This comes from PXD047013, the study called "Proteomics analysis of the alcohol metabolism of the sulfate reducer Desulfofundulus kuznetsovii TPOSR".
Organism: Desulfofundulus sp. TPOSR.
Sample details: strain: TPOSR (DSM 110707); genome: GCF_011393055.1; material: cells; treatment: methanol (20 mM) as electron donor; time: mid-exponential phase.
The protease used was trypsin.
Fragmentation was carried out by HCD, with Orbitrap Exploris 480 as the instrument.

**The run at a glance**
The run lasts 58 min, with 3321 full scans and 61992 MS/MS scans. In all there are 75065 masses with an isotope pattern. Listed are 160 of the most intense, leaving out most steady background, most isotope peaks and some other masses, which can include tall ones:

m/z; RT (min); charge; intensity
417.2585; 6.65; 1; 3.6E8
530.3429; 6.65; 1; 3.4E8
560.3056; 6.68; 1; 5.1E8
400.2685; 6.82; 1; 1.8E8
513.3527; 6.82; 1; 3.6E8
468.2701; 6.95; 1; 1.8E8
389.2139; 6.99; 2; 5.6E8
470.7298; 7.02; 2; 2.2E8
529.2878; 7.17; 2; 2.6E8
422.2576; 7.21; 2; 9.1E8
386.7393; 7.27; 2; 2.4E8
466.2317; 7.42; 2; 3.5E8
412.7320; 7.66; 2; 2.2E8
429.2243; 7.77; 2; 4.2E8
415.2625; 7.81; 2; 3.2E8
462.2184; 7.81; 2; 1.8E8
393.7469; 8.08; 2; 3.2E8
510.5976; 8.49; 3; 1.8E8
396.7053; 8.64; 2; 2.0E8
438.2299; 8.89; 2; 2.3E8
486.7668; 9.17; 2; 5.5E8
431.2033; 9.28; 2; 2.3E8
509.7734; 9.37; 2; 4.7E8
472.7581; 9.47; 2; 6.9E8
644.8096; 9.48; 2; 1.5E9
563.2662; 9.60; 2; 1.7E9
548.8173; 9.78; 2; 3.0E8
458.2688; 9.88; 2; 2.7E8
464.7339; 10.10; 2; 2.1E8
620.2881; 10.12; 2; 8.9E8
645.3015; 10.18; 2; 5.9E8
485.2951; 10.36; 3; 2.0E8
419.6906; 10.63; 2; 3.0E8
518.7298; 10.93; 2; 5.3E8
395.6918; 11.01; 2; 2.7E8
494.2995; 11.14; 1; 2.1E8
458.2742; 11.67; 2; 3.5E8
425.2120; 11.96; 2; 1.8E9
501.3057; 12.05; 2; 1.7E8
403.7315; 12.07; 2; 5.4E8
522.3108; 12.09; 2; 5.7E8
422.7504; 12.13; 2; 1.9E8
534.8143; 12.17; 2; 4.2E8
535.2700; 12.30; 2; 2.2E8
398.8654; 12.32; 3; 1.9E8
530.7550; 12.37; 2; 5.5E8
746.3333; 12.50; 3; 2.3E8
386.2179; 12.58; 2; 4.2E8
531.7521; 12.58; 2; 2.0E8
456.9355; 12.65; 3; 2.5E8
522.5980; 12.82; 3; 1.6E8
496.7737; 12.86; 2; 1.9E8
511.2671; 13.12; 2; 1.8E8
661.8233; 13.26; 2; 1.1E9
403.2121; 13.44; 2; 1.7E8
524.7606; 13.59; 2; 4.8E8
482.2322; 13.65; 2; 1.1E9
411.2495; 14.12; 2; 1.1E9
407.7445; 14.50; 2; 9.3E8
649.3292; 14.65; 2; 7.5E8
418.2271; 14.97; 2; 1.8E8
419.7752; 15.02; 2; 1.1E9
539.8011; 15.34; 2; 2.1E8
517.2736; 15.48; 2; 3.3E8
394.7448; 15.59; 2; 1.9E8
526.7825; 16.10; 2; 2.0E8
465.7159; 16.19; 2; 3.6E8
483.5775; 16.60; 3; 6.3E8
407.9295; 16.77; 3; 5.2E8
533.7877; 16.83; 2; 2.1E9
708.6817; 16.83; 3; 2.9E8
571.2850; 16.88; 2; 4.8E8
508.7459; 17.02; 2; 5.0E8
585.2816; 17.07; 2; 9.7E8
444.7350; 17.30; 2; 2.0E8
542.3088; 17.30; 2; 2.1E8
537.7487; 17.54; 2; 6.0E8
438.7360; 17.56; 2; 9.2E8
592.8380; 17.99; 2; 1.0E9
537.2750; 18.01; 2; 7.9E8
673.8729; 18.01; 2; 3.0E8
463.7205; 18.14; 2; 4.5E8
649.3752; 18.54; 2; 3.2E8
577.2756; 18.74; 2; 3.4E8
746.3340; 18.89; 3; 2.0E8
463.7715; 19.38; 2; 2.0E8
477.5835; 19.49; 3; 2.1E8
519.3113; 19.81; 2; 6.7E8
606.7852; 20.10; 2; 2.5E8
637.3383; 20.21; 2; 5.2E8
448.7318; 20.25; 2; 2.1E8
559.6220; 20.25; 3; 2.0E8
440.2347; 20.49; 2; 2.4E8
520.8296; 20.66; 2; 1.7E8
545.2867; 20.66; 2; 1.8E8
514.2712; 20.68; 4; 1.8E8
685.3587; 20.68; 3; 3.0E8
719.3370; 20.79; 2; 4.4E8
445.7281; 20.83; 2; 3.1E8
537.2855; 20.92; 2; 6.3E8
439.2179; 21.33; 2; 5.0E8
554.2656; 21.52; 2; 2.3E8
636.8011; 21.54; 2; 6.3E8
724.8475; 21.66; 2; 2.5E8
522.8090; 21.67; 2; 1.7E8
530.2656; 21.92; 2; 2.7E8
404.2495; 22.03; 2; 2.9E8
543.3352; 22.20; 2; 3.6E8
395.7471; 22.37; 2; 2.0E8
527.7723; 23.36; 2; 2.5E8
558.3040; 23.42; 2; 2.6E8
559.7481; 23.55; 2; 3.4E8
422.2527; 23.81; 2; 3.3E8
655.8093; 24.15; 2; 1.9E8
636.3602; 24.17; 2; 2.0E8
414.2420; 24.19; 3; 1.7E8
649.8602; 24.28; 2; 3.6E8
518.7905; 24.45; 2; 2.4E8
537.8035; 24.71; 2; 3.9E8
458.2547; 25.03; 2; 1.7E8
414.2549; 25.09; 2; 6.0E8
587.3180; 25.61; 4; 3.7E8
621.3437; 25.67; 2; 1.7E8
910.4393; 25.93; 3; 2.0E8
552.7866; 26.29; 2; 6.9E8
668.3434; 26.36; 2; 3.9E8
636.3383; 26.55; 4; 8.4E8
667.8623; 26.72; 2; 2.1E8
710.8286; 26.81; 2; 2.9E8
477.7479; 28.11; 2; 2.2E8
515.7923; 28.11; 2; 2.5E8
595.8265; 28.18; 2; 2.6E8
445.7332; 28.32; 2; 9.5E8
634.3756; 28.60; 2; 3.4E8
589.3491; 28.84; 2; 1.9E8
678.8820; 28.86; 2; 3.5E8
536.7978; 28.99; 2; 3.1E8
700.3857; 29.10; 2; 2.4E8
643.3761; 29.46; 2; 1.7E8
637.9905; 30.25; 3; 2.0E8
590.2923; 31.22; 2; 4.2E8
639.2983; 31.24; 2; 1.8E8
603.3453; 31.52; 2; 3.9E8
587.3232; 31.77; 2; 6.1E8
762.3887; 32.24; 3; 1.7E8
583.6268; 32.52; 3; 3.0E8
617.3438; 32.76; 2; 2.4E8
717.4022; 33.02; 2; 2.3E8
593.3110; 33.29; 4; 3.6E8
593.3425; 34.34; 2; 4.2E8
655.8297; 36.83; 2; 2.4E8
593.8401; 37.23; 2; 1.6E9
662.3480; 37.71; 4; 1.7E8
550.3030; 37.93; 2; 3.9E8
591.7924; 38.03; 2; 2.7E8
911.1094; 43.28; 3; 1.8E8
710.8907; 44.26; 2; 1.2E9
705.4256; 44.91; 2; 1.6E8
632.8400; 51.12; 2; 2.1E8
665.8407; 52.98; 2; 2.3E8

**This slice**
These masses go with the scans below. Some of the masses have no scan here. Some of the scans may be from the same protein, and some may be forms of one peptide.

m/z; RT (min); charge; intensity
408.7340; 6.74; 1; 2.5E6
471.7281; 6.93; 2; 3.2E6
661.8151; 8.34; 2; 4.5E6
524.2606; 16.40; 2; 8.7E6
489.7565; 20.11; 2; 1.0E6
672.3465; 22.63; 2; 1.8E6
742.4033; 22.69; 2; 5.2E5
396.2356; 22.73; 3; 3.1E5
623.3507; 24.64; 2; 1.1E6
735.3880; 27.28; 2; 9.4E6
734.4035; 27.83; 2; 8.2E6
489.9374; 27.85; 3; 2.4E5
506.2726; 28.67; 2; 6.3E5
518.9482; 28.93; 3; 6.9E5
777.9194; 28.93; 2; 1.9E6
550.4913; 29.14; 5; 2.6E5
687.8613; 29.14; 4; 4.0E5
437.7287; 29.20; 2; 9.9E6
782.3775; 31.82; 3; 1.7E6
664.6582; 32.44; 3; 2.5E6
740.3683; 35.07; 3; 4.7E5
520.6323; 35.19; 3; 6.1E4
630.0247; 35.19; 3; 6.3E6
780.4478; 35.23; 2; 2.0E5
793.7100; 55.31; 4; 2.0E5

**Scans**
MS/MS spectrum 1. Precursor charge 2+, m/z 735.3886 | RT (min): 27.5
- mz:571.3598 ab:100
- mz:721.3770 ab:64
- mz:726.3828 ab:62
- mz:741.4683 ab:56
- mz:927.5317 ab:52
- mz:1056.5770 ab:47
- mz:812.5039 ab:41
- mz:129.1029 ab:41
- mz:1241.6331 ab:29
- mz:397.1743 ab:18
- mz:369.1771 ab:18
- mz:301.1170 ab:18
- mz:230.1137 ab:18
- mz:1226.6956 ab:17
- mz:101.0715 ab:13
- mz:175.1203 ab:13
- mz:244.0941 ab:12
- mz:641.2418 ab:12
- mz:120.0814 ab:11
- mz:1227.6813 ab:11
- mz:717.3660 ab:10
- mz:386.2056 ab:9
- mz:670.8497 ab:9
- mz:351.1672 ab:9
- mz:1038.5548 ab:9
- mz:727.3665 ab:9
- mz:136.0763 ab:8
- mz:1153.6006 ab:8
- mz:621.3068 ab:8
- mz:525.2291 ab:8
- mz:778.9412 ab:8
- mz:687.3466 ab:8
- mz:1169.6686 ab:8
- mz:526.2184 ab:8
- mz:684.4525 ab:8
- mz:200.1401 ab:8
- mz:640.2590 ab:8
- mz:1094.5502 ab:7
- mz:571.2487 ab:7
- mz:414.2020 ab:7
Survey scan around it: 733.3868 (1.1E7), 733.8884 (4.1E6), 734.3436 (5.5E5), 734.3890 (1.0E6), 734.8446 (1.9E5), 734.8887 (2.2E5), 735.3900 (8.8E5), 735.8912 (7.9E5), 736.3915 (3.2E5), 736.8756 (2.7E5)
Peak labels: 101.0715 is a1; 175.1203 is y1; 244.0941 is b2; 301.1170 is b3; 386.2056 is a4; 397.1743 is b4-NH3; 414.2020 is b4; 525.2291 is b5-H2O; 526.2184 is b5-NH3; 571.3598 is y5; 640.2590 is b6-H2O; 641.2418 is b6-NH3; 684.4525 is y6; 726.3828 is parent-H2O++; 741.4683 is y7; 812.5039 is y8; 927.5317 is y9; 1038.5548 is y10-H2O; 1056.5770 is y10; 1169.6686 is y11; 1226.6956 is y12
Peptide call: QDGLEDAGIPVTVR - almost certain
Protein: Flavorubredoxin (SAMN02745219_01640, A0A1M6G5M6, Desulfofundulus thermosubterraneus)

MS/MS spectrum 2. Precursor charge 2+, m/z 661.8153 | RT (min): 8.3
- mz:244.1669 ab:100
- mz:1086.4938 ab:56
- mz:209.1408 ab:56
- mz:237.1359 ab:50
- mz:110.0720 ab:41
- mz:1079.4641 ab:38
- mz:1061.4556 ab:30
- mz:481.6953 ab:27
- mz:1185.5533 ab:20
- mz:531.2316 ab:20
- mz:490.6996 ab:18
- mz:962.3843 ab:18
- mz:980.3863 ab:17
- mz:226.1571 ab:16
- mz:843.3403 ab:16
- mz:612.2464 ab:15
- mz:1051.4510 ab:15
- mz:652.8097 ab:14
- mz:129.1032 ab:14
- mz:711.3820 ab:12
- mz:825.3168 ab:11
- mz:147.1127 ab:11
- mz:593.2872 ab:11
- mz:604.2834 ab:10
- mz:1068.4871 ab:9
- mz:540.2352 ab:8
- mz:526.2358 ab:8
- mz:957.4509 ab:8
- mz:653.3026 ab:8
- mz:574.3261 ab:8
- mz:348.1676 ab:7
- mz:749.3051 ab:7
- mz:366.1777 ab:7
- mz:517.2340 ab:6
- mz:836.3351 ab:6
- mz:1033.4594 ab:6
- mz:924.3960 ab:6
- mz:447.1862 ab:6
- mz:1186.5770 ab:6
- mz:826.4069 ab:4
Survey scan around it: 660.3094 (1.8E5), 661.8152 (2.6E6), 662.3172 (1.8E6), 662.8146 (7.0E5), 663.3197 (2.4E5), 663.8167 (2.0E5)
Peak labels: 110.0720 is Imm-H; 129.1032 is y1-H2O; 147.1127 is y1; 209.1408 is a2; 226.1571 is y2-H2O; 237.1359 is b2; 244.1669 is y2; 348.1676 is b3-H2O; 366.1777 is b3; 447.1862 is b8++; 481.6953 is b9-H2O++; 490.6996 is b9++; 531.2316 is b10-H2O++; 540.2352 is b10++; 574.3261 is y6; 593.2872 is y11++; 612.2464 is b5; 652.8097 is parent-H2O++; 653.3026 is parent-NH3++; 711.3820 is y7; 749.3051 is b6; 826.4069 is y8; 836.3351 is b7; 957.4509 is y9; 962.3843 is b9-H2O; 980.3863 is b9; 1061.4556 is b10-H2O; 1068.4871 is y10-H2O; 1079.4641 is b10; 1086.4938 is y10; 1185.5533 is y11
Peptide call: HVEMDHSGSVPK - almost certain
Protein: Flavorubredoxin (SAMN02745219_01640, A0A1M6G5M6, Desulfofundulus thermosubterraneus)

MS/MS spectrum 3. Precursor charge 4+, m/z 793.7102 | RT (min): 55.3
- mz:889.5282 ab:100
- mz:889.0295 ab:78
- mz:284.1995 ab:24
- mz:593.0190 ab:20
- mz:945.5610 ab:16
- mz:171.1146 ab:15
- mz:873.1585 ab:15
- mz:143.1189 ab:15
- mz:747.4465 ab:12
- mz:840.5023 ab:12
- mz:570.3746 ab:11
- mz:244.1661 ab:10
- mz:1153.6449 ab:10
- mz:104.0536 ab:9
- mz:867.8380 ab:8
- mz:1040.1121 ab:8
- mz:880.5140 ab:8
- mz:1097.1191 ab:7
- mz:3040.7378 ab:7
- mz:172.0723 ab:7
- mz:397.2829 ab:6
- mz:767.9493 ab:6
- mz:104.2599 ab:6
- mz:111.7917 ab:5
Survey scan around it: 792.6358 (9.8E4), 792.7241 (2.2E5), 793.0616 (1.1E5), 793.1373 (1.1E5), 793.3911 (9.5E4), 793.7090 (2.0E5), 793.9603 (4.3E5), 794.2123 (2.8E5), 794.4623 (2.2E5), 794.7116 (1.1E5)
Peak labels: 104.0536 is Imm-M; 143.1189 is a2; 171.1146 is b2; 172.0723 is internal-NG; 244.1661 is y2; 284.1995 is b3; 397.2829 is b4; 570.3746 is y5; 593.0190 is y16+++; 747.4465 is y13++; 840.5023 is y15++; 873.1585 is y24+++; 880.5140 is y16-NH3++; 889.0295 is y16++; 889.5282 is y16++ isotope; 945.5610 is y17++; 1153.6449 is y21++
Peptide call: AVLIGTPTLNNGMLPSVSAFLTYLKGLRPK - highly likely
Protein: Flavorubredoxin (SAMN02745219_01640, A0A1M6G5M6, Desulfofundulus thermosubterraneus)

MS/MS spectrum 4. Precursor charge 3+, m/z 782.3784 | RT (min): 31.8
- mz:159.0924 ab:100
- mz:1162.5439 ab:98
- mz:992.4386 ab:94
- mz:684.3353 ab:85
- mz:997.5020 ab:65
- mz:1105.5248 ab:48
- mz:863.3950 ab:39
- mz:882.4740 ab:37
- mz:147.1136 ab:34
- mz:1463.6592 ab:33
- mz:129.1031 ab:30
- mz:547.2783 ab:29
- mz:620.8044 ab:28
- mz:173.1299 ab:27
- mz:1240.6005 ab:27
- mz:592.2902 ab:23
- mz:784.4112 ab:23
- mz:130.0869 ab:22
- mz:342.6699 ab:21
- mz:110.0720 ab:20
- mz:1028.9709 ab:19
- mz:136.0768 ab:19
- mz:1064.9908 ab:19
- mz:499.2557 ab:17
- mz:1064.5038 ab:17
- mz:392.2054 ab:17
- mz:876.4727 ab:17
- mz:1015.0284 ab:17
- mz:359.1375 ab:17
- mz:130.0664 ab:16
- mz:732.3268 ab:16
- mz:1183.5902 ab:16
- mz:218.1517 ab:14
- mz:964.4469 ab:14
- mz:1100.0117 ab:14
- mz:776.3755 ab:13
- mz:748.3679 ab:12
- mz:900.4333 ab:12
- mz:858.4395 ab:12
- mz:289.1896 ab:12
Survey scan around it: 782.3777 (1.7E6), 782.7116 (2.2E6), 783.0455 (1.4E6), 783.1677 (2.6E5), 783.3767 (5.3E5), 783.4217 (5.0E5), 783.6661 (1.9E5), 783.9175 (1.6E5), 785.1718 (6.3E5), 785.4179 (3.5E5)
Peak labels: 110.0720 is Imm-H; 129.1031 is y1-H2O; 130.0869 is y1-NH3; 147.1136 is y1; 159.0924 is Imm-W; 173.1299 is a2; 218.1517 is y2; 289.1896 is y3; 342.6699 is y6++; 359.1375 is internal-GWD; 392.2054 is y7++; 499.2557 is y9++; 547.2783 is y5; 592.2902 is y10++; 620.8044 is y11++; 684.3353 is y6; 732.3268 is b12++; 748.3679 is b6; 776.3755 is parent-H2O+++; 863.3950 is b7; 882.4740 is y8; 964.4469 is b16++; 992.4386 is b8; 997.5020 is y9; 1028.9709 is b17++; 1064.5038 is b18++; 1100.0117 is b19++; 1105.5248 is b9; 1162.5439 is b10; 1183.5902 is y10; 1240.6005 is y11; 1463.6592 is b12
Peptide call: SIERFDDELGWDVVHEEAAK - almost certain
Protein: Flavorubredoxin (SAMN02745219_01640, A0A1M6G5M6, Desulfofundulus thermosubterraneus)

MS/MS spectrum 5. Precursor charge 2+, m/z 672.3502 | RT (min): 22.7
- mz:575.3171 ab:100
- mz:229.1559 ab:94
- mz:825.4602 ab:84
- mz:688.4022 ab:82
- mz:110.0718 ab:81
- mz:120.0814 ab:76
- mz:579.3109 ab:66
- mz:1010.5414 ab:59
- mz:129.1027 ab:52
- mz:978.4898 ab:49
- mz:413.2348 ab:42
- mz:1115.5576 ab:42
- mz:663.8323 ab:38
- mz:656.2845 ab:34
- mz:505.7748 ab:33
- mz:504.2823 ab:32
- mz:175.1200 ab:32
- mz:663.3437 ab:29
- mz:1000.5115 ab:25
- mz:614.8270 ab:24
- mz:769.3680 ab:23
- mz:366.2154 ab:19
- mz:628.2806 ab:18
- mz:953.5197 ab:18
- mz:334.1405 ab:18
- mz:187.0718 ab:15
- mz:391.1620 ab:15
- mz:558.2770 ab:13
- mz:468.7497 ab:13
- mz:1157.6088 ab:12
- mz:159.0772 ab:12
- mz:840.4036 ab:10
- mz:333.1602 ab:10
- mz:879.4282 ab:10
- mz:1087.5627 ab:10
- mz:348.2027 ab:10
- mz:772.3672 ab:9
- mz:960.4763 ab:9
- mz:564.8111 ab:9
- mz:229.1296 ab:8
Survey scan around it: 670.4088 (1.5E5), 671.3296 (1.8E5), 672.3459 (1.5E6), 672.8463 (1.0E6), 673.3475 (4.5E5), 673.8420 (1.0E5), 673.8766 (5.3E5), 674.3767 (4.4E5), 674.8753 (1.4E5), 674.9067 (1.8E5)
Peak labels: 110.0718 is Imm-H; 120.0814 is Imm-F; 159.0772 is a2; 175.1200 is y1; 187.0718 is b2; 334.1405 is b3; 391.1620 is b4; 413.2348 is y7++; 468.7497 is y8-NH3++; 504.2823 is y4; 505.7748 is y9++; 575.3171 is y5; 579.3109 is y10++; 614.8270 is y11++; 656.2845 is b6; 663.3437 is parent-H2O++; 663.8323 is parent-NH3++; 688.4022 is y6; 769.3680 is b7; 825.4602 is y7; 840.4036 is b8; 953.5197 is y8; 1010.5414 is y9; 1157.6088 is y10
Peptide call: DAFGQHIASIER - highly likely
Protein: Flavorubredoxin (SAMN02745219_01640, A0A1M6G5M6, Desulfofundulus thermosubterraneus)

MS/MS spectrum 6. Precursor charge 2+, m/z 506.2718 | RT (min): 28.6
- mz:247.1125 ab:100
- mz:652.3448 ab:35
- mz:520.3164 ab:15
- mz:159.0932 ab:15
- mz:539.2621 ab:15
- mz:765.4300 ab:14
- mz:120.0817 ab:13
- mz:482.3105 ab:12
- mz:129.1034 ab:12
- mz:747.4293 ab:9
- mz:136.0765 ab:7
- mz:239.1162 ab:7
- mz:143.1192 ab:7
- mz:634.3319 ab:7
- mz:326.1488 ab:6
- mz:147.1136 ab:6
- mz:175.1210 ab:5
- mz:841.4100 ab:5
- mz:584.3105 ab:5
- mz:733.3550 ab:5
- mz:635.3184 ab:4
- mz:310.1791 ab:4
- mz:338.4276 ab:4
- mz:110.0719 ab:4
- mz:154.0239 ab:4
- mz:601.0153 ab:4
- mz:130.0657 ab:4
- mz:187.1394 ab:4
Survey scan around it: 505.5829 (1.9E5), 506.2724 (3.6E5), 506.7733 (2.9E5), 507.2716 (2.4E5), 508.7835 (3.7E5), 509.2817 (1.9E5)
Peak labels: 110.0719 is Imm-H; 239.1162 is b2; 247.1125 is y2; 326.1488 is b3; 539.2621 is b5; 634.3319 is b6-H2O; 635.3184 is b6-NH3; 652.3448 is b6; 747.4293 is b7-H2O; 765.4300 is b7
Peptide call: THSVNLLPM - almost certain
Protein: tRNA threonylcarbamoyladenosine biosynthesis protein TsaB (SAMN02745219_02652, A0A1M6JM51, Desulfofundulus thermosubterraneus)

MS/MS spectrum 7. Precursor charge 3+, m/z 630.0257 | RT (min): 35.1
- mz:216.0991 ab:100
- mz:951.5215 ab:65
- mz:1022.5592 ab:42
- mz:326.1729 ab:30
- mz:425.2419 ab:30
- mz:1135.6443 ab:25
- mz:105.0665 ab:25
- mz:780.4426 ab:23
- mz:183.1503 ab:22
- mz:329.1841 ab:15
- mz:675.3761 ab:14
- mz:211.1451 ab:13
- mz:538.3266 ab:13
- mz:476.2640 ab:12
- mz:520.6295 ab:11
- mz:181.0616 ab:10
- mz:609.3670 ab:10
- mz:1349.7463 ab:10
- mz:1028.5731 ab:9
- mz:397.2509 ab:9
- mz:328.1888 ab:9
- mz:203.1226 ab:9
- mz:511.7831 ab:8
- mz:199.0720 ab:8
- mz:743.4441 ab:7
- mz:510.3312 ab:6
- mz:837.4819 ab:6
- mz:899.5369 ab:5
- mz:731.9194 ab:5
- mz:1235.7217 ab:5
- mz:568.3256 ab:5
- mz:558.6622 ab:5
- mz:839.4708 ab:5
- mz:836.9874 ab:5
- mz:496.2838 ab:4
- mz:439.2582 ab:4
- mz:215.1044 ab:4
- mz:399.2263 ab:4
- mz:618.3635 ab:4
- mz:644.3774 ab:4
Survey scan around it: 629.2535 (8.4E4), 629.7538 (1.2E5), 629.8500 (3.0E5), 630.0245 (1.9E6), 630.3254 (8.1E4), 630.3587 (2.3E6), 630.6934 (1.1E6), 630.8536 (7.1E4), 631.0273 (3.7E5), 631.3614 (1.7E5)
Peak labels: 183.1503 is internal-LP-CO; 199.0720 is b2-NH3; 211.1451 is internal-LP; 215.1044 is internal-DV; 216.0991 is b2; 326.1729 is internal-PID; 328.1888 is internal-IDV; 329.1841 is b3; 399.2263 is internal-DVIA; 425.2419 is internal-PIDV; 439.2582 is internal-LPID; 476.2640 is y8++; 511.7831 is y9++; 520.6295 is y14+++; 538.3266 is internal-PIDVI; 568.3256 is y10++; 609.3670 is internal-PIDVIA; 675.3761 is y12++; 731.9194 is y13++; 780.4426 is y14++; 836.9874 is y15++; 837.4819 is y15++ isotope; 951.5215 is y8; 1022.5592 is y9; 1135.6443 is y10; 1349.7463 is y12
Peptide call: SQLPIDVIAPSHGVIWR - highly likely
Protein: Flavorubredoxin (SAMN02745219_01640, A0A1M6G5M6, Desulfofundulus thermosubterraneus)

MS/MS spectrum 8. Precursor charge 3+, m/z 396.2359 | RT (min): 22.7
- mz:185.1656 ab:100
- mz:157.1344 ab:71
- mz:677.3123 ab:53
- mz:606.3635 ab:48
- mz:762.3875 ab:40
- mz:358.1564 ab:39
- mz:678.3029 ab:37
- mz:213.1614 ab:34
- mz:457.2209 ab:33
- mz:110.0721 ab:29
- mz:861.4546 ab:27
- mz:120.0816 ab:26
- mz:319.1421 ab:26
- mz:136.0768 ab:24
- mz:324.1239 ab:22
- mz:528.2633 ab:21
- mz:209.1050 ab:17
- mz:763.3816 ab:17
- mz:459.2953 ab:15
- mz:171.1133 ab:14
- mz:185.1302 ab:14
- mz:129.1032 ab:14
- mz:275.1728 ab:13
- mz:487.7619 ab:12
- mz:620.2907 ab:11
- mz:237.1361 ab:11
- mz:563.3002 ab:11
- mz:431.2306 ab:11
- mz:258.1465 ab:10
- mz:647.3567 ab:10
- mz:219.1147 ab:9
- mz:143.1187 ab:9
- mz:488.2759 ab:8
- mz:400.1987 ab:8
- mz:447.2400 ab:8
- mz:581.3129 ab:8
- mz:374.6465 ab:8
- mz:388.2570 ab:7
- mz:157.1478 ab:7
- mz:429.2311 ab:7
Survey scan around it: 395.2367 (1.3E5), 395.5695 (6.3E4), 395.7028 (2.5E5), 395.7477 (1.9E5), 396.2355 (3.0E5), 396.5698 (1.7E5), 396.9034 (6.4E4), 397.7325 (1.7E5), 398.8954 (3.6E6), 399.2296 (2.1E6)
Peak labels: 110.0721 is Imm-H; 136.0768 is Imm-Y; 185.1656 is a2; 213.1614 is b2; 319.1421 is y2; 429.2311 is y3-H2O; 431.2306 is y7++; 447.2400 is y3; 647.3567 is y5; 762.3875 is y6; 861.4546 is y7
Peptide call: IVLVDTVKHY - almost certain
Protein: Flavorubredoxin (SAMN02745219_01640, A0A1M6G5M6, Desulfofundulus thermosubterraneus)

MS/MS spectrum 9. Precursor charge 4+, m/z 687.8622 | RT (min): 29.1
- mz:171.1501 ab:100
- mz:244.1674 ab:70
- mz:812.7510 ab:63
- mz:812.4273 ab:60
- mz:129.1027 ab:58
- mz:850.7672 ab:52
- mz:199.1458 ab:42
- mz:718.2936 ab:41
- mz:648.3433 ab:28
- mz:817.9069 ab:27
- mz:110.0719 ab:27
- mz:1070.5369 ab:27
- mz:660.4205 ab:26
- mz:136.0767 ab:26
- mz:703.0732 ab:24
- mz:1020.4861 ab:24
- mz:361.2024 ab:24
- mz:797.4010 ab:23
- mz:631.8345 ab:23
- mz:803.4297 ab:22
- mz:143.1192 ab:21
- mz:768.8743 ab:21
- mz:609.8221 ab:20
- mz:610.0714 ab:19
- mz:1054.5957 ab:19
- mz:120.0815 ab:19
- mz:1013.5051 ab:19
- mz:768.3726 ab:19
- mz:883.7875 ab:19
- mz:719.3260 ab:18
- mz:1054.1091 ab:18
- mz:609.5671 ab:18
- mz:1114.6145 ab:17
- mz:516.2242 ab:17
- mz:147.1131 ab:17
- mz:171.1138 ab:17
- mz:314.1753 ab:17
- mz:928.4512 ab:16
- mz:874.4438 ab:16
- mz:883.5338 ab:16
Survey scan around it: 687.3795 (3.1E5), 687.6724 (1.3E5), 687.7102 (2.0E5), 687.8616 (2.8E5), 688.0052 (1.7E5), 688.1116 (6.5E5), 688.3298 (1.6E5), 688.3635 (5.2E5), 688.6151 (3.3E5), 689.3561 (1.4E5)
Peak labels: 110.0719 is Imm-H; 129.1027 is y1-H2O; 136.0767 is Imm-Y; 147.1131 is y1; 171.1501 is a2; 199.1458 is b2; 244.1674 is y2; 314.1753 is b3; 609.5671 is y22++++; 609.8221 is y22++++ isotope; 610.0714 is y22++++ 2nd isotope; 768.3726 is y14++; 768.8743 is y14++ isotope; 812.4273 is y22+++; 817.9069 is y15++; 850.7672 is y23+++; 874.4438 is y16++; 883.7875 is y24+++; 1013.5051 is y18++; 1114.6145 is b10
Peptide call: VVDPAKIDYLVVNHVEMDHSGSVPK - highly likely
Protein: Flavorubredoxin (SAMN02745219_01640, A0A1M6G5M6, Desulfofundulus thermosubterraneus)

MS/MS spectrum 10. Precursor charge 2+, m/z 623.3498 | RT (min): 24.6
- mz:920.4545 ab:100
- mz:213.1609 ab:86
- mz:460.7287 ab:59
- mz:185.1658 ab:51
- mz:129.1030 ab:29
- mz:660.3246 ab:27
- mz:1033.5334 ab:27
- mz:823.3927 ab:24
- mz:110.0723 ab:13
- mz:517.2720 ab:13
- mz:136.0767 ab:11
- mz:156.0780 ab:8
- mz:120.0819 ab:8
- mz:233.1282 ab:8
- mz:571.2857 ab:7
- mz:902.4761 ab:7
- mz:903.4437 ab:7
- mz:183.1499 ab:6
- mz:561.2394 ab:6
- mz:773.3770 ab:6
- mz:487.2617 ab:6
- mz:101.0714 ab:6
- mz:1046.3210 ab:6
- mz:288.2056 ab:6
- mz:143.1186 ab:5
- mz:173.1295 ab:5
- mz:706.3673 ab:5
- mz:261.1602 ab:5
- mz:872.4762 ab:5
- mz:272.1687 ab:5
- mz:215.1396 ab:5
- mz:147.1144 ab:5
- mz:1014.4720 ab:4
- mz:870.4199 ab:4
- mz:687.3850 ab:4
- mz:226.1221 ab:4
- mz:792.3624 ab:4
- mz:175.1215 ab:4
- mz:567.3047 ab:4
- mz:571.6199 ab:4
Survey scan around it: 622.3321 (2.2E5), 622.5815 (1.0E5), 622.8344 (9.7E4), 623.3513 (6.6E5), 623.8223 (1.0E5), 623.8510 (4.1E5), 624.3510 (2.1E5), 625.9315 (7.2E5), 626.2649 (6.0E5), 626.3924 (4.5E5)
Peak labels: 101.0714 is Imm-Q; 129.1030 is y1-H2O; 136.0767 is Imm-Y; 147.1144 is y1; 185.1658 is a2; 213.1609 is b2; 261.1602 is y2; 460.7287 is y8++; 517.2720 is y9++; 660.3246 is y6; 823.3927 is y7; 920.4545 is y8; 1033.5334 is y9
Peptide call: IVLPYGDQVNK - almost certain
Protein: Flavorubredoxin (SAMN02745219_01640, A0A1M6G5M6, Desulfofundulus thermosubterraneus)

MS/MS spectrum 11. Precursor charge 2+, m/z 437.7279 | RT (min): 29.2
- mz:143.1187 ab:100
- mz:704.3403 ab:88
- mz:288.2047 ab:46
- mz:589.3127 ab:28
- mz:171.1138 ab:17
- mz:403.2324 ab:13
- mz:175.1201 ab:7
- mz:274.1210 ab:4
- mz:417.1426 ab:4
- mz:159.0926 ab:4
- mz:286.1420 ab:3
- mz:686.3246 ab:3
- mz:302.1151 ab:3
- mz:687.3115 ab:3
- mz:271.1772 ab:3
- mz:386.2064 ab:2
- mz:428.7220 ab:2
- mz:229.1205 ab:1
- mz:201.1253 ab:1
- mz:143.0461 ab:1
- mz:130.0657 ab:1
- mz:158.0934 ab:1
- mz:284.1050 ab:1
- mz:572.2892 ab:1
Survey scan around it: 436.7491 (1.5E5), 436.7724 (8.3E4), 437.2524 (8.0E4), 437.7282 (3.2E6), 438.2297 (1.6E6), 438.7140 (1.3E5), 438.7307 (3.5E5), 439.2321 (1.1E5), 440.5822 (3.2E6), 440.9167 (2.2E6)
Peak labels: 143.1187 is a2; 158.0934 is y1-NH3; 159.0926 is Imm-W; 171.1138 is b2; 175.1201 is y1; 201.1253 is internal-ID-CO; 229.1205 is internal-ID; 271.1772 is y2-NH3; 274.1210 is internal-DW-CO; 286.1420 is b3; 288.2047 is y2; 302.1151 is internal-DW; 386.2064 is y3-NH3; 403.2324 is y3; 417.1426 is internal-DWD; 428.7220 is parent-H2O++; 572.2892 is y4-NH3; 589.3127 is y4; 686.3246 is y5-H2O; 687.3115 is y5-NH3; 704.3403 is y5
Peptide call: GIDWDLR - almost certain
Protein: Flavorubredoxin (SAMN02745219_01640, A0A1M6G5M6, Desulfofundulus thermosubterraneus)

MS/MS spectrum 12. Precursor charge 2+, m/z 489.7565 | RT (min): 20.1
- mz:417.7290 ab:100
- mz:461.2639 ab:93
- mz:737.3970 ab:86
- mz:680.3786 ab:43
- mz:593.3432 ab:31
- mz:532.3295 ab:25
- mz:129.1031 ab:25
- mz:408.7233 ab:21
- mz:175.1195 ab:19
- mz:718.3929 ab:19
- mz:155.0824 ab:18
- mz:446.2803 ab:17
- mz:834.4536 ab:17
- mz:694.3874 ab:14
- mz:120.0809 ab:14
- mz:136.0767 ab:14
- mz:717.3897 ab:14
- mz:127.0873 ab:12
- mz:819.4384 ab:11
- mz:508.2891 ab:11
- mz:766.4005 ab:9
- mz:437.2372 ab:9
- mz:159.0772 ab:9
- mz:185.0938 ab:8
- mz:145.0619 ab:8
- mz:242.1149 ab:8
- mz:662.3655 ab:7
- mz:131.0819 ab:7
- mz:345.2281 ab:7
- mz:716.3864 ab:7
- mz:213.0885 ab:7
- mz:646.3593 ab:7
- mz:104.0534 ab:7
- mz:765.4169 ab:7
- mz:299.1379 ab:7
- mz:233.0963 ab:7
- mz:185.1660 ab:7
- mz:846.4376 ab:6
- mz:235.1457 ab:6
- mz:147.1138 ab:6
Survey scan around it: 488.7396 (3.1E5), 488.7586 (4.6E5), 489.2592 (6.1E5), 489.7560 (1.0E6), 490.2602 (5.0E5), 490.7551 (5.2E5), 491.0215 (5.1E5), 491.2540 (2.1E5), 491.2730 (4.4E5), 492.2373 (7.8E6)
Peak labels: 120.0809 is Imm-F; 127.0873 is internal-GP-CO; 131.0819 is internal-TG-CO; 145.0619 is b2; 155.0824 is internal-GP; 159.0772 is internal-TG; 175.1195 is y1; 242.1149 is b3; 299.1379 is b4; 345.2281 is y3; 408.7233 is y8-H2O++; 417.7290 is y8++; 437.2372 is y9-H2O++; 446.2803 is y4; 593.3432 is y5; 662.3655 is y6-H2O; 680.3786 is y6; 737.3970 is y7; 834.4536 is y8
Peptide call: SGPGSFTGLR - almost certain
Protein: tRNA threonylcarbamoyladenosine biosynthesis protein TsaB (SAMN02745219_02652, A0A1M6JM51, Desulfofundulus thermosubterraneus)

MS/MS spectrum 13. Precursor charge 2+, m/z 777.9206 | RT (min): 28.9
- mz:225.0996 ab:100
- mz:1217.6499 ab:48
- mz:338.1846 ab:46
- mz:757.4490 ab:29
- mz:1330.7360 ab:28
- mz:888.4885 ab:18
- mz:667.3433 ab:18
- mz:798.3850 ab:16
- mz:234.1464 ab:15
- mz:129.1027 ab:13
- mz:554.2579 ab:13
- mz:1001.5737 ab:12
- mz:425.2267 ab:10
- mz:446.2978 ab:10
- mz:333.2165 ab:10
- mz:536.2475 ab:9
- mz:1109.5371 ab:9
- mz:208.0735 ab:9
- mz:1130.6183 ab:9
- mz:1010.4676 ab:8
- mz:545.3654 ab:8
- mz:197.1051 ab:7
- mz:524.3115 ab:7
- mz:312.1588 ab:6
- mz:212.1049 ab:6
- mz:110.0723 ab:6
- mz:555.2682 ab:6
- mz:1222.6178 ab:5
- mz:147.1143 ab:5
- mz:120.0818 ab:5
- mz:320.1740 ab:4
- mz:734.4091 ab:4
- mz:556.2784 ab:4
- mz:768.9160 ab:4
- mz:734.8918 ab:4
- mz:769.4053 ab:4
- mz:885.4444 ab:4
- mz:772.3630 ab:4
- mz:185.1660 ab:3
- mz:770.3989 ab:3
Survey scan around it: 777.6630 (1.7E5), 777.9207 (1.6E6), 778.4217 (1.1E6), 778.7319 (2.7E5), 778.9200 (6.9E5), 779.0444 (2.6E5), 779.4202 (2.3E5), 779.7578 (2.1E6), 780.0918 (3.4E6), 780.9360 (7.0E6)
Peak labels: 110.0723 is Imm-H; 129.1027 is y1-H2O; 147.1143 is y1; 197.1051 is a2; 225.0996 is b2; 234.1464 is y2; 312.1588 is internal-PDV; 320.1740 is b3-H2O; 333.2165 is y3; 338.1846 is b3; 446.2978 is y4; 524.3115 is internal-PDVLV; 536.2475 is b5-H2O; 545.3654 is y5; 554.2579 is b5; 555.2682 is b10++; 667.3433 is b6; 734.4091 is y13++; 757.4490 is y7; 768.9160 is parent-H2O++; 769.4053 is parent-NH3++; 798.3850 is b7; 888.4885 is y8; 1001.5737 is y9; 1010.4676 is b9; 1109.5371 is b10; 1130.6183 is y10; 1217.6499 is y11; 1222.6178 is b11; 1330.7360 is y12
Peptide call: SHISEIMPDVLVSK - almost certain
Protein: Flavorubredoxin (SAMN02745219_01640, A0A1M6G5M6, Desulfofundulus thermosubterraneus)

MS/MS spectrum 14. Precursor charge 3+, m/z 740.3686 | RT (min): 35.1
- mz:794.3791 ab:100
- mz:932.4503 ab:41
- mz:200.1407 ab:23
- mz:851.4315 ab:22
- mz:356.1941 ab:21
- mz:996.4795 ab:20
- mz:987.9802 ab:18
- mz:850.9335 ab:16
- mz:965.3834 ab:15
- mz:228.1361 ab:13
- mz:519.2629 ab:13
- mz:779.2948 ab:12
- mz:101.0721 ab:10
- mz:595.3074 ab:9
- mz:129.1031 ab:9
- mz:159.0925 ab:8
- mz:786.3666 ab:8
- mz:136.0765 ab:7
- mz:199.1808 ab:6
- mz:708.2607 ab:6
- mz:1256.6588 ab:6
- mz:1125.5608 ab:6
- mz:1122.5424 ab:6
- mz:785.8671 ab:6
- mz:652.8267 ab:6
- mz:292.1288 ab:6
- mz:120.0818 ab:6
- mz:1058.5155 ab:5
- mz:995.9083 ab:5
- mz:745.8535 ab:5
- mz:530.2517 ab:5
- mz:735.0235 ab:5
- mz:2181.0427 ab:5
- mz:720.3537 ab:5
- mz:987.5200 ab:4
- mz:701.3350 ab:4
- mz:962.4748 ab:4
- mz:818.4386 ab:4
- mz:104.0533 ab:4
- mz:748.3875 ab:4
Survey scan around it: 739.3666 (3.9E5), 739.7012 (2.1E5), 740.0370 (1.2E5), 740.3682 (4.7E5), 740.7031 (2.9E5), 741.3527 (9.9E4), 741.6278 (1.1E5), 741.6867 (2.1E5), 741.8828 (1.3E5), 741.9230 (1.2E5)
Peak labels: 101.0721 is Imm-Q; 104.0533 is Imm-M; 136.0765 is Imm-Y; 200.1407 is a2; 228.1361 is b2; 292.1288 is internal-QY; 356.1941 is b3; 519.2629 is b4; 595.3074 is y10++; 652.8267 is y11++; 745.8535 is y13++; 785.8671 is y14-NH3++; 786.3666 is y14-NH3++ isotope; 794.3791 is y14++; 818.4386 is y7; 850.9335 is y15++; 851.4315 is y15++ isotope; 932.4503 is y16++; 987.9802 is y17-NH3++; 996.4795 is y17++
Peptide call: NLQYIPGEDELEAVREMGR - highly likely
Protein: Flavorubredoxin (SAMN02745219_01640, A0A1M6G5M6, Desulfofundulus thermosubterraneus)

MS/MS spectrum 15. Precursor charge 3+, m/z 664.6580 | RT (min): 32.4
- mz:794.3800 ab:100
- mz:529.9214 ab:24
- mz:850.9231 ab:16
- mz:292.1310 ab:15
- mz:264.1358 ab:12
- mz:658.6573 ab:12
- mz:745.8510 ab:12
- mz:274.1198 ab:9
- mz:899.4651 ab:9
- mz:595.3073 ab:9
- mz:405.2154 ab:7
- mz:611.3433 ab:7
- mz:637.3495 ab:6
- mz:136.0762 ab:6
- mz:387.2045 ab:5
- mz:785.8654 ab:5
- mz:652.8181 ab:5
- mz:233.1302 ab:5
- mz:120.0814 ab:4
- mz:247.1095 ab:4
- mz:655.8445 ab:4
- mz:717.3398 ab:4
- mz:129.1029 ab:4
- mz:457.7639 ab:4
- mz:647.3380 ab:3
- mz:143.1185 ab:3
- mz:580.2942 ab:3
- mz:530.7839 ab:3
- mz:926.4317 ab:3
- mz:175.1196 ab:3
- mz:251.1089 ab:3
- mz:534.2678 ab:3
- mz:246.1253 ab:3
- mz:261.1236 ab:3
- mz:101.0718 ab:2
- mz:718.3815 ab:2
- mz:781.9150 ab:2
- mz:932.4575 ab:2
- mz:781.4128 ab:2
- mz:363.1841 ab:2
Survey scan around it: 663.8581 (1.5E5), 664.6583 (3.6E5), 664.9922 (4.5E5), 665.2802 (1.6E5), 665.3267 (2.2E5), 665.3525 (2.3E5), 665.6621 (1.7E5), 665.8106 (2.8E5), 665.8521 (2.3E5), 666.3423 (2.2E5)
Compared with scan 14, this peptide measures about 227.13 Da lighter. The peaks in common include scan 14's y10++, y11++, y13++, y14++, y15++ and y16++. Shifted by that mass: scan 14's b4 to 292.1310 (b2 here).
Peak labels: 101.0718 is a1; 136.0762 is Imm-Y; 175.1196 is y1; 264.1358 is a2; 274.1198 is b2-H2O; 292.1310 is b2; 363.1841 is y3; 387.2045 is b3-H2O; 405.2154 is b3; 529.9214 is y14+++; 530.7839 is y9++; 595.3073 is y10++; 652.8181 is y11++; 658.6573 is parent-H2O+++; 717.3398 is y12++; 745.8510 is y13++; 785.8654 is y14-NH3++; 794.3800 is y14++; 850.9231 is y15++; 932.4575 is y16++
Peptide call: QYIPGEDELEAVREMGR - almost certain
Protein: Flavorubredoxin (SAMN02745219_01640, A0A1M6G5M6, Desulfofundulus thermosubterraneus)

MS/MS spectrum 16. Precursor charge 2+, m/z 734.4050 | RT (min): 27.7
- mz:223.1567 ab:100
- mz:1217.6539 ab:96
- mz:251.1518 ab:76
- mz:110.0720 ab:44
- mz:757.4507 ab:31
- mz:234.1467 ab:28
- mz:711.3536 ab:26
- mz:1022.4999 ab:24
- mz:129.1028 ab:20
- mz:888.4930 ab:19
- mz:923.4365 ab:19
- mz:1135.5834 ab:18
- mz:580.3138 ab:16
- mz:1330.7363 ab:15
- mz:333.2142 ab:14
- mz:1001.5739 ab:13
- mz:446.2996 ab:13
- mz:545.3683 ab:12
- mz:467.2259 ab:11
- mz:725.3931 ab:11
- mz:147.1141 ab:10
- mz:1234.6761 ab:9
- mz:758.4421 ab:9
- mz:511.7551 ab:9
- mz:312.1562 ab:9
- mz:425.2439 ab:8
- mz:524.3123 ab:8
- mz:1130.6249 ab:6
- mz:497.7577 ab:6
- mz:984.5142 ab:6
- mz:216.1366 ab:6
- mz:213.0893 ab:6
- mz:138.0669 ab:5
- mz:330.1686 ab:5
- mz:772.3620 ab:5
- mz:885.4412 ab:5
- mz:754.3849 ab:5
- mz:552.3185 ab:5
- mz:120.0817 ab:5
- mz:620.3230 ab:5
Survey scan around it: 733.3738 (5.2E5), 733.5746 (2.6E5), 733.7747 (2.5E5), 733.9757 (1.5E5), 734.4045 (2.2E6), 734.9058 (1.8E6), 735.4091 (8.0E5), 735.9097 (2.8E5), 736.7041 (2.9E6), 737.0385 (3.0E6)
Against scan 13, the neutral mass is about 87.03 Da lighter. Recurring here: that scan's y4, y5, y7, y8, y9, y10, y11 and y12. Shifted by that mass: that scan's b3 to 251.1518 (b2 here), b5 to 467.2259 (b4 here), b6 to 580.3138 (b5 here), b7 to 711.3536 (b6 here), b9 to 923.4365 (b8 here).
Peak labels: 110.0720 is Imm-H; 129.1028 is y1-H2O; 147.1141 is y1; 213.0893 is internal-PD; 216.1366 is y2-H2O; 223.1567 is a2; 234.1467 is y2; 251.1518 is b2; 312.1562 is internal-PDV; 330.1686 is internal-ISE; 333.2142 is y3; 425.2439 is internal-PDVL; 446.2996 is y4; 467.2259 is b4; 511.7551 is b9++; 524.3123 is internal-PDVLV; 545.3683 is y5; 552.3185 is a5; 580.3138 is b5; 711.3536 is b6; 725.3931 is parent-H2O++; 757.4507 is y7; 888.4930 is y8; 923.4365 is b8; 1001.5739 is y9; 1022.4999 is b9; 1130.6249 is y10; 1135.5834 is b10; 1217.6539 is y11; 1330.7363 is y12
Peptide call: HISEIMPDVLVSK - almost certain
Protein: Flavorubredoxin (SAMN02745219_01640, A0A1M6G5M6, Desulfofundulus thermosubterraneus)

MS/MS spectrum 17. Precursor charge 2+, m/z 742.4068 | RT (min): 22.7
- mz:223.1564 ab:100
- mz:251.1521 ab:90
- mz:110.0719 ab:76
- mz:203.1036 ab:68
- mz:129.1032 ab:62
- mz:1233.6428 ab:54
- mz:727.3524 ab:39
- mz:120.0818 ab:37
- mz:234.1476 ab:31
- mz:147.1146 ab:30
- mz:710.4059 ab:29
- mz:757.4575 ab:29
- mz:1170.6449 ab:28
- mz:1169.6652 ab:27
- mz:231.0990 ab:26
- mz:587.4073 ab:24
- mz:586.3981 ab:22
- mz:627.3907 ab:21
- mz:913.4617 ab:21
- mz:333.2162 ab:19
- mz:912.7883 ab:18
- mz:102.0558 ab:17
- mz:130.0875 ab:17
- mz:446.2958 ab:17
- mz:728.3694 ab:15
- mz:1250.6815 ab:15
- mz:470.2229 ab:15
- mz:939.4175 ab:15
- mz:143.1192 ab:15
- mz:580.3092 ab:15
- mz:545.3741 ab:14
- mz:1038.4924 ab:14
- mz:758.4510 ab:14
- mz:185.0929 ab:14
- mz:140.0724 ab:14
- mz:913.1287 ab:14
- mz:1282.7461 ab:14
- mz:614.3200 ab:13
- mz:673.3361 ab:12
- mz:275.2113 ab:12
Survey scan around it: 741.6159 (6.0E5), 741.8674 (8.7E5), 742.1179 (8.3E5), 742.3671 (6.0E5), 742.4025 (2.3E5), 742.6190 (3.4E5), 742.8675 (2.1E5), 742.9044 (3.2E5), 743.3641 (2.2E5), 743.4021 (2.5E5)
Against scan 16, this peptide measures about 16.00 Da heavier. Recurring here: that scan's b2, b5, y1, y2, y3, y4, y5 and y7. Moved by the same mass: that scan's b6 to 727.3524, b9 to 1038.4924, y11 to 1233.6428.
Peak labels: 102.0558 is Imm-E; 110.0719 is Imm-H; 129.1032 is y1-H2O; 130.0875 is y1-NH3; 147.1146 is y1; 223.1564 is a2; 234.1476 is y2; 251.1521 is b2; 333.2162 is y3; 446.2958 is y4; 470.2229 is b8++; 545.3741 is y5; 580.3092 is b5; 710.4059 is parent-CH4SO++; 727.3524 is b6; 757.4575 is y7; 939.4175 is b8; 1038.4924 is b9; 1233.6428 is y11
Peptide call: HISEIM[Oxidation]PDVLVSK - highly likely
Protein: Flavorubredoxin (SAMN02745219_01640, A0A1M6G5M6, Desulfofundulus thermosubterraneus)

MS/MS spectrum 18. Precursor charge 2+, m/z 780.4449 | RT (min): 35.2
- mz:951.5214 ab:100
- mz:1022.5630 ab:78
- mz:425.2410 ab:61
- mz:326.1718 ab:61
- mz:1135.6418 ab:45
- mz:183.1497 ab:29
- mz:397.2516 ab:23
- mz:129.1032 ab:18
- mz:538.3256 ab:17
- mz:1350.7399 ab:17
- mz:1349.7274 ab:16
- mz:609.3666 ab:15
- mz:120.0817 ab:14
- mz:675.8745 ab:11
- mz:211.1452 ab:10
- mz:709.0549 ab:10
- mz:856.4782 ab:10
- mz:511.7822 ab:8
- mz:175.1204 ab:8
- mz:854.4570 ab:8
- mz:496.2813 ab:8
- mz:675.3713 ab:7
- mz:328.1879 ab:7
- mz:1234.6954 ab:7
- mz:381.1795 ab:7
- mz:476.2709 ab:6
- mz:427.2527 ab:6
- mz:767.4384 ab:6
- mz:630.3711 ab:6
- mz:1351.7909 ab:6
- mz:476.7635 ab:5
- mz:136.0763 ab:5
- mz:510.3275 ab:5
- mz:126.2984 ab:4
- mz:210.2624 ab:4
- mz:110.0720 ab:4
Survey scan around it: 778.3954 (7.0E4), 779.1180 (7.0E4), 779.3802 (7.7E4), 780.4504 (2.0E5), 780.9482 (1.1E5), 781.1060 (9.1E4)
Relative to scan 7, the neutral mass is about 328.18 Da lighter. The peaks in common include that scan's y8, y8++, y9, y9++, y10, y12 and y12++.
Peak labels: 110.0720 is Imm-H; 175.1204 is y1; 183.1497 is a2; 211.1452 is b2; 326.1718 is b3; 328.1879 is internal-IDV; 425.2410 is b4; 476.2709 is y8++; 510.3275 is a5; 511.7822 is y9++; 538.3256 is b5; 609.3666 is b6; 630.3711 is y5; 675.3713 is y12++; 675.8745 is y12++ isotope; 767.4384 is y6; 854.4570 is y7; 951.5214 is y8; 1022.5630 is y9; 1135.6418 is y10; 1234.6954 is y11; 1349.7274 is y12; 1350.7399 is y12 isotope
Peptide call: PIDVIAPSHGVIWR - almost certain
Protein: Flavorubredoxin (SAMN02745219_01640, A0A1M6G5M6, Desulfofundulus thermosubterraneus)

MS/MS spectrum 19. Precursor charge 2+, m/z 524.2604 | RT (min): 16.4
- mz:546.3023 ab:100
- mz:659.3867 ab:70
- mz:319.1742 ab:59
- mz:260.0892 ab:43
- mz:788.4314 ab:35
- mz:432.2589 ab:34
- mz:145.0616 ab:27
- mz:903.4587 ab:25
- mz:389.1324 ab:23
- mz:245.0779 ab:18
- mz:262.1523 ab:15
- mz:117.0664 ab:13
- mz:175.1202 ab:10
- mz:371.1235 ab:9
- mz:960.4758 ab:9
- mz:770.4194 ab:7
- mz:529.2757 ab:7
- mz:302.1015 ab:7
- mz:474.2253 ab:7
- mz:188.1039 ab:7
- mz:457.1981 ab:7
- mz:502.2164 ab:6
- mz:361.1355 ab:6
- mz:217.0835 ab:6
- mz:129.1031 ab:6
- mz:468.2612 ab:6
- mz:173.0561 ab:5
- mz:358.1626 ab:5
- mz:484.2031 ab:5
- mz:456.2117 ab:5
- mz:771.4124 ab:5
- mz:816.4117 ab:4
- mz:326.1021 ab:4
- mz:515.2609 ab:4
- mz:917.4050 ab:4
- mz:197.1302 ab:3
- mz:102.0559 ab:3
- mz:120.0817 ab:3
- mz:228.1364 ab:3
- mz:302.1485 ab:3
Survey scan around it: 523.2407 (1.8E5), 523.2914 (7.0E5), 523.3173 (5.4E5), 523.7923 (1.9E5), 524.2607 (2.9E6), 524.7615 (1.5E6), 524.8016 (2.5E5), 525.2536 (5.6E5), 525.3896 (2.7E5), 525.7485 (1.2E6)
Peak labels: 102.0559 is Imm-E; 117.0664 is a2; 145.0616 is b2; 173.0561 is internal-GD; 175.1202 is y1; 217.0835 is internal-DE-CO; 228.1364 is internal-LN; 245.0779 is internal-DE; 260.0892 is b3; 262.1523 is y2; 302.1015 is internal-GDE; 302.1485 is y3-NH3; 319.1742 is y3; 358.1626 is internal-DEL; 361.1355 is a4; 371.1235 is b4-H2O; 389.1324 is b4; 432.2589 is y4; 474.2253 is a5; 484.2031 is b5-H2O; 502.2164 is b5; 529.2757 is y5-NH3; 546.3023 is y5; 659.3867 is y6; 770.4194 is y7-H2O; 788.4314 is y7; 903.4587 is y8; 960.4758 is y9
Peptide call: SGDELNIGSR - almost certain
Protein: Flavorubredoxin (SAMN02745219_01640, A0A1M6G5M6, Desulfofundulus thermosubterraneus)

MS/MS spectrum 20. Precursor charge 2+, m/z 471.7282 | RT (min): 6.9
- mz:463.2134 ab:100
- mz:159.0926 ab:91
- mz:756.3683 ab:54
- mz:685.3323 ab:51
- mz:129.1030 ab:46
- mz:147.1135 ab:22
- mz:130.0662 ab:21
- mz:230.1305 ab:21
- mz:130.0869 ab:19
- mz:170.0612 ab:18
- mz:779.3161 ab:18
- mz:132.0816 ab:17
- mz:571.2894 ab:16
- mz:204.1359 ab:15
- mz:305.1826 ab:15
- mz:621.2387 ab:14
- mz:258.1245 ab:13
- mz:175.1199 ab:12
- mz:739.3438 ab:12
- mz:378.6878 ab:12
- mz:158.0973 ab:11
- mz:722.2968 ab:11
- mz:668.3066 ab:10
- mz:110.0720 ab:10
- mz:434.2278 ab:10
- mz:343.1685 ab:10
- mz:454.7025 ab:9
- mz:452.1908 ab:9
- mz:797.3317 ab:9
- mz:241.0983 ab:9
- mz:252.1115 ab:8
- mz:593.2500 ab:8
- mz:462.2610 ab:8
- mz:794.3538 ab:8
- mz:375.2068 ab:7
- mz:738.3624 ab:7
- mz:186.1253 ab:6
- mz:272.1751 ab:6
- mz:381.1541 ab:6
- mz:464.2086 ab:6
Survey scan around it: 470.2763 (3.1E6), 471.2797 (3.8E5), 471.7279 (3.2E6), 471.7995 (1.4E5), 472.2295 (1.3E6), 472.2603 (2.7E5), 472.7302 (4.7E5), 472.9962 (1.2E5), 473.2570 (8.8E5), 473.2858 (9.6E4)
Peak labels: 110.0720 is Imm-H; 129.1030 is y1-H2O; 130.0869 is y1-NH3; 147.1135 is y1; 159.0926 is Imm-W; 186.1253 is y2-H2O; 204.1359 is y2; 230.1305 is a2; 252.1115 is internal-NH; 258.1245 is b2; 305.1826 is y3; 343.1685 is y6++; 378.6878 is y7++; 381.1541 is internal-NHE; 434.2278 is y4; 452.1908 is internal-ANHE; 463.2134 is parent-NH3++; 571.2894 is y5; 621.2387 is b5-NH3; 668.3066 is y6-NH3; 685.3323 is y6; 722.2968 is b6-NH3; 738.3624 is y7-H2O; 739.3438 is y7-NH3; 756.3683 is y7; 779.3161 is b7-NH3
Peptide call: WANHETGK - almost certain
Protein: Flavorubredoxin (SAMN02745219_01640, A0A1M6G5M6, Desulfofundulus thermosubterraneus)

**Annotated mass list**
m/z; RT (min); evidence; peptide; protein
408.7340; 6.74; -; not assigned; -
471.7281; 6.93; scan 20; WANHETGK; Flavorubredoxin (A0A1M6G5M6)
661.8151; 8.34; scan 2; HVEMDHSGSVPK; Flavorubredoxin (A0A1M6G5M6)
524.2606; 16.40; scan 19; SGDELNIGSR; Flavorubredoxin (A0A1M6G5M6)
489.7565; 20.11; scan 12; SGPGSFTGLR; tRNA threonylcarbamoyladenosine biosynthesis protein TsaB (A0A1M6JM51)
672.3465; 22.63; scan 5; DAFGQHIASIER; Flavorubredoxin (A0A1M6G5M6)
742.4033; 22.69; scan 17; HISEIM[Oxidation]PDVLVSK; Flavorubredoxin (A0A1M6G5M6)
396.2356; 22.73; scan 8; IVLVDTVKHY; Flavorubredoxin (A0A1M6G5M6)
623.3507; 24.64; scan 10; IVLPYGDQVNK; Flavorubredoxin (A0A1M6G5M6)
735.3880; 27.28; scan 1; QDGLEDAGIPVTVR; Flavorubredoxin (A0A1M6G5M6)
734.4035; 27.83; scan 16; HISEIMPDVLVSK; Flavorubredoxin (A0A1M6G5M6)
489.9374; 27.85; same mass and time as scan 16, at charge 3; HISEIMPDVLVSK; Flavorubredoxin (A0A1M6G5M6)
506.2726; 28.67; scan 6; THSVNLLPM; tRNA threonylcarbamoyladenosine biosynthesis protein TsaB (A0A1M6JM51)
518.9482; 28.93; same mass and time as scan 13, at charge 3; SHISEIMPDVLVSK; Flavorubredoxin (A0A1M6G5M6)
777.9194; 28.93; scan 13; SHISEIMPDVLVSK; Flavorubredoxin (A0A1M6G5M6)
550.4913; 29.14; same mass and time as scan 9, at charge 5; VVDPAKIDYLVVNHVEMDHSGSVPK; Flavorubredoxin (A0A1M6G5M6)
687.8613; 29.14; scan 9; VVDPAKIDYLVVNHVEMDHSGSVPK; Flavorubredoxin (A0A1M6G5M6)
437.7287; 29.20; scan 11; GIDWDLR; Flavorubredoxin (A0A1M6G5M6)
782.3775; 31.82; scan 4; SIERFDDELGWDVVHEEAAK; Flavorubredoxin (A0A1M6G5M6)
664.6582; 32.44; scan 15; QYIPGEDELEAVREMGR; Flavorubredoxin (A0A1M6G5M6)
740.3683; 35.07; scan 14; NLQYIPGEDELEAVREMGR; Flavorubredoxin (A0A1M6G5M6)
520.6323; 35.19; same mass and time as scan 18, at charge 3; PIDVIAPSHGVIWR; Flavorubredoxin (A0A1M6G5M6)
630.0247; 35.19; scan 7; SQLPIDVIAPSHGVIWR; Flavorubredoxin (A0A1M6G5M6)
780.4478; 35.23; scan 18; PIDVIAPSHGVIWR; Flavorubredoxin (A0A1M6G5M6)
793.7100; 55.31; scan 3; AVLIGTPTLNNGMLPSVSAFLTYLKGLRPK; Flavorubredoxin (A0A1M6G5M6)

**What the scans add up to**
- Scans 1, 2, 3, 4, 5, 7, 8, 9, 10, 11, 13, 14, 15, 16, 17, 18, 19 and 20: 17 peptides of Flavorubredoxin (SAMN02745219_01640, A0A1M6G5M6, Desulfofundulus thermosubterraneus). These scans cover residues 15-21, 44-53, 65-89, 124-133, 163-190, 195-205, 211-227, 240-247, 268-281, 286-329 and 366-384 of its 390 residues.
- Scans 6 and 12: 2 peptides of tRNA threonylcarbamoyladenosine biosynthesis protein TsaB (SAMN02745219_02652, A0A1M6JM51, Desulfofundulus thermosubterraneus). These scans cover residues 34-42 and 64-73 of its 234 residues.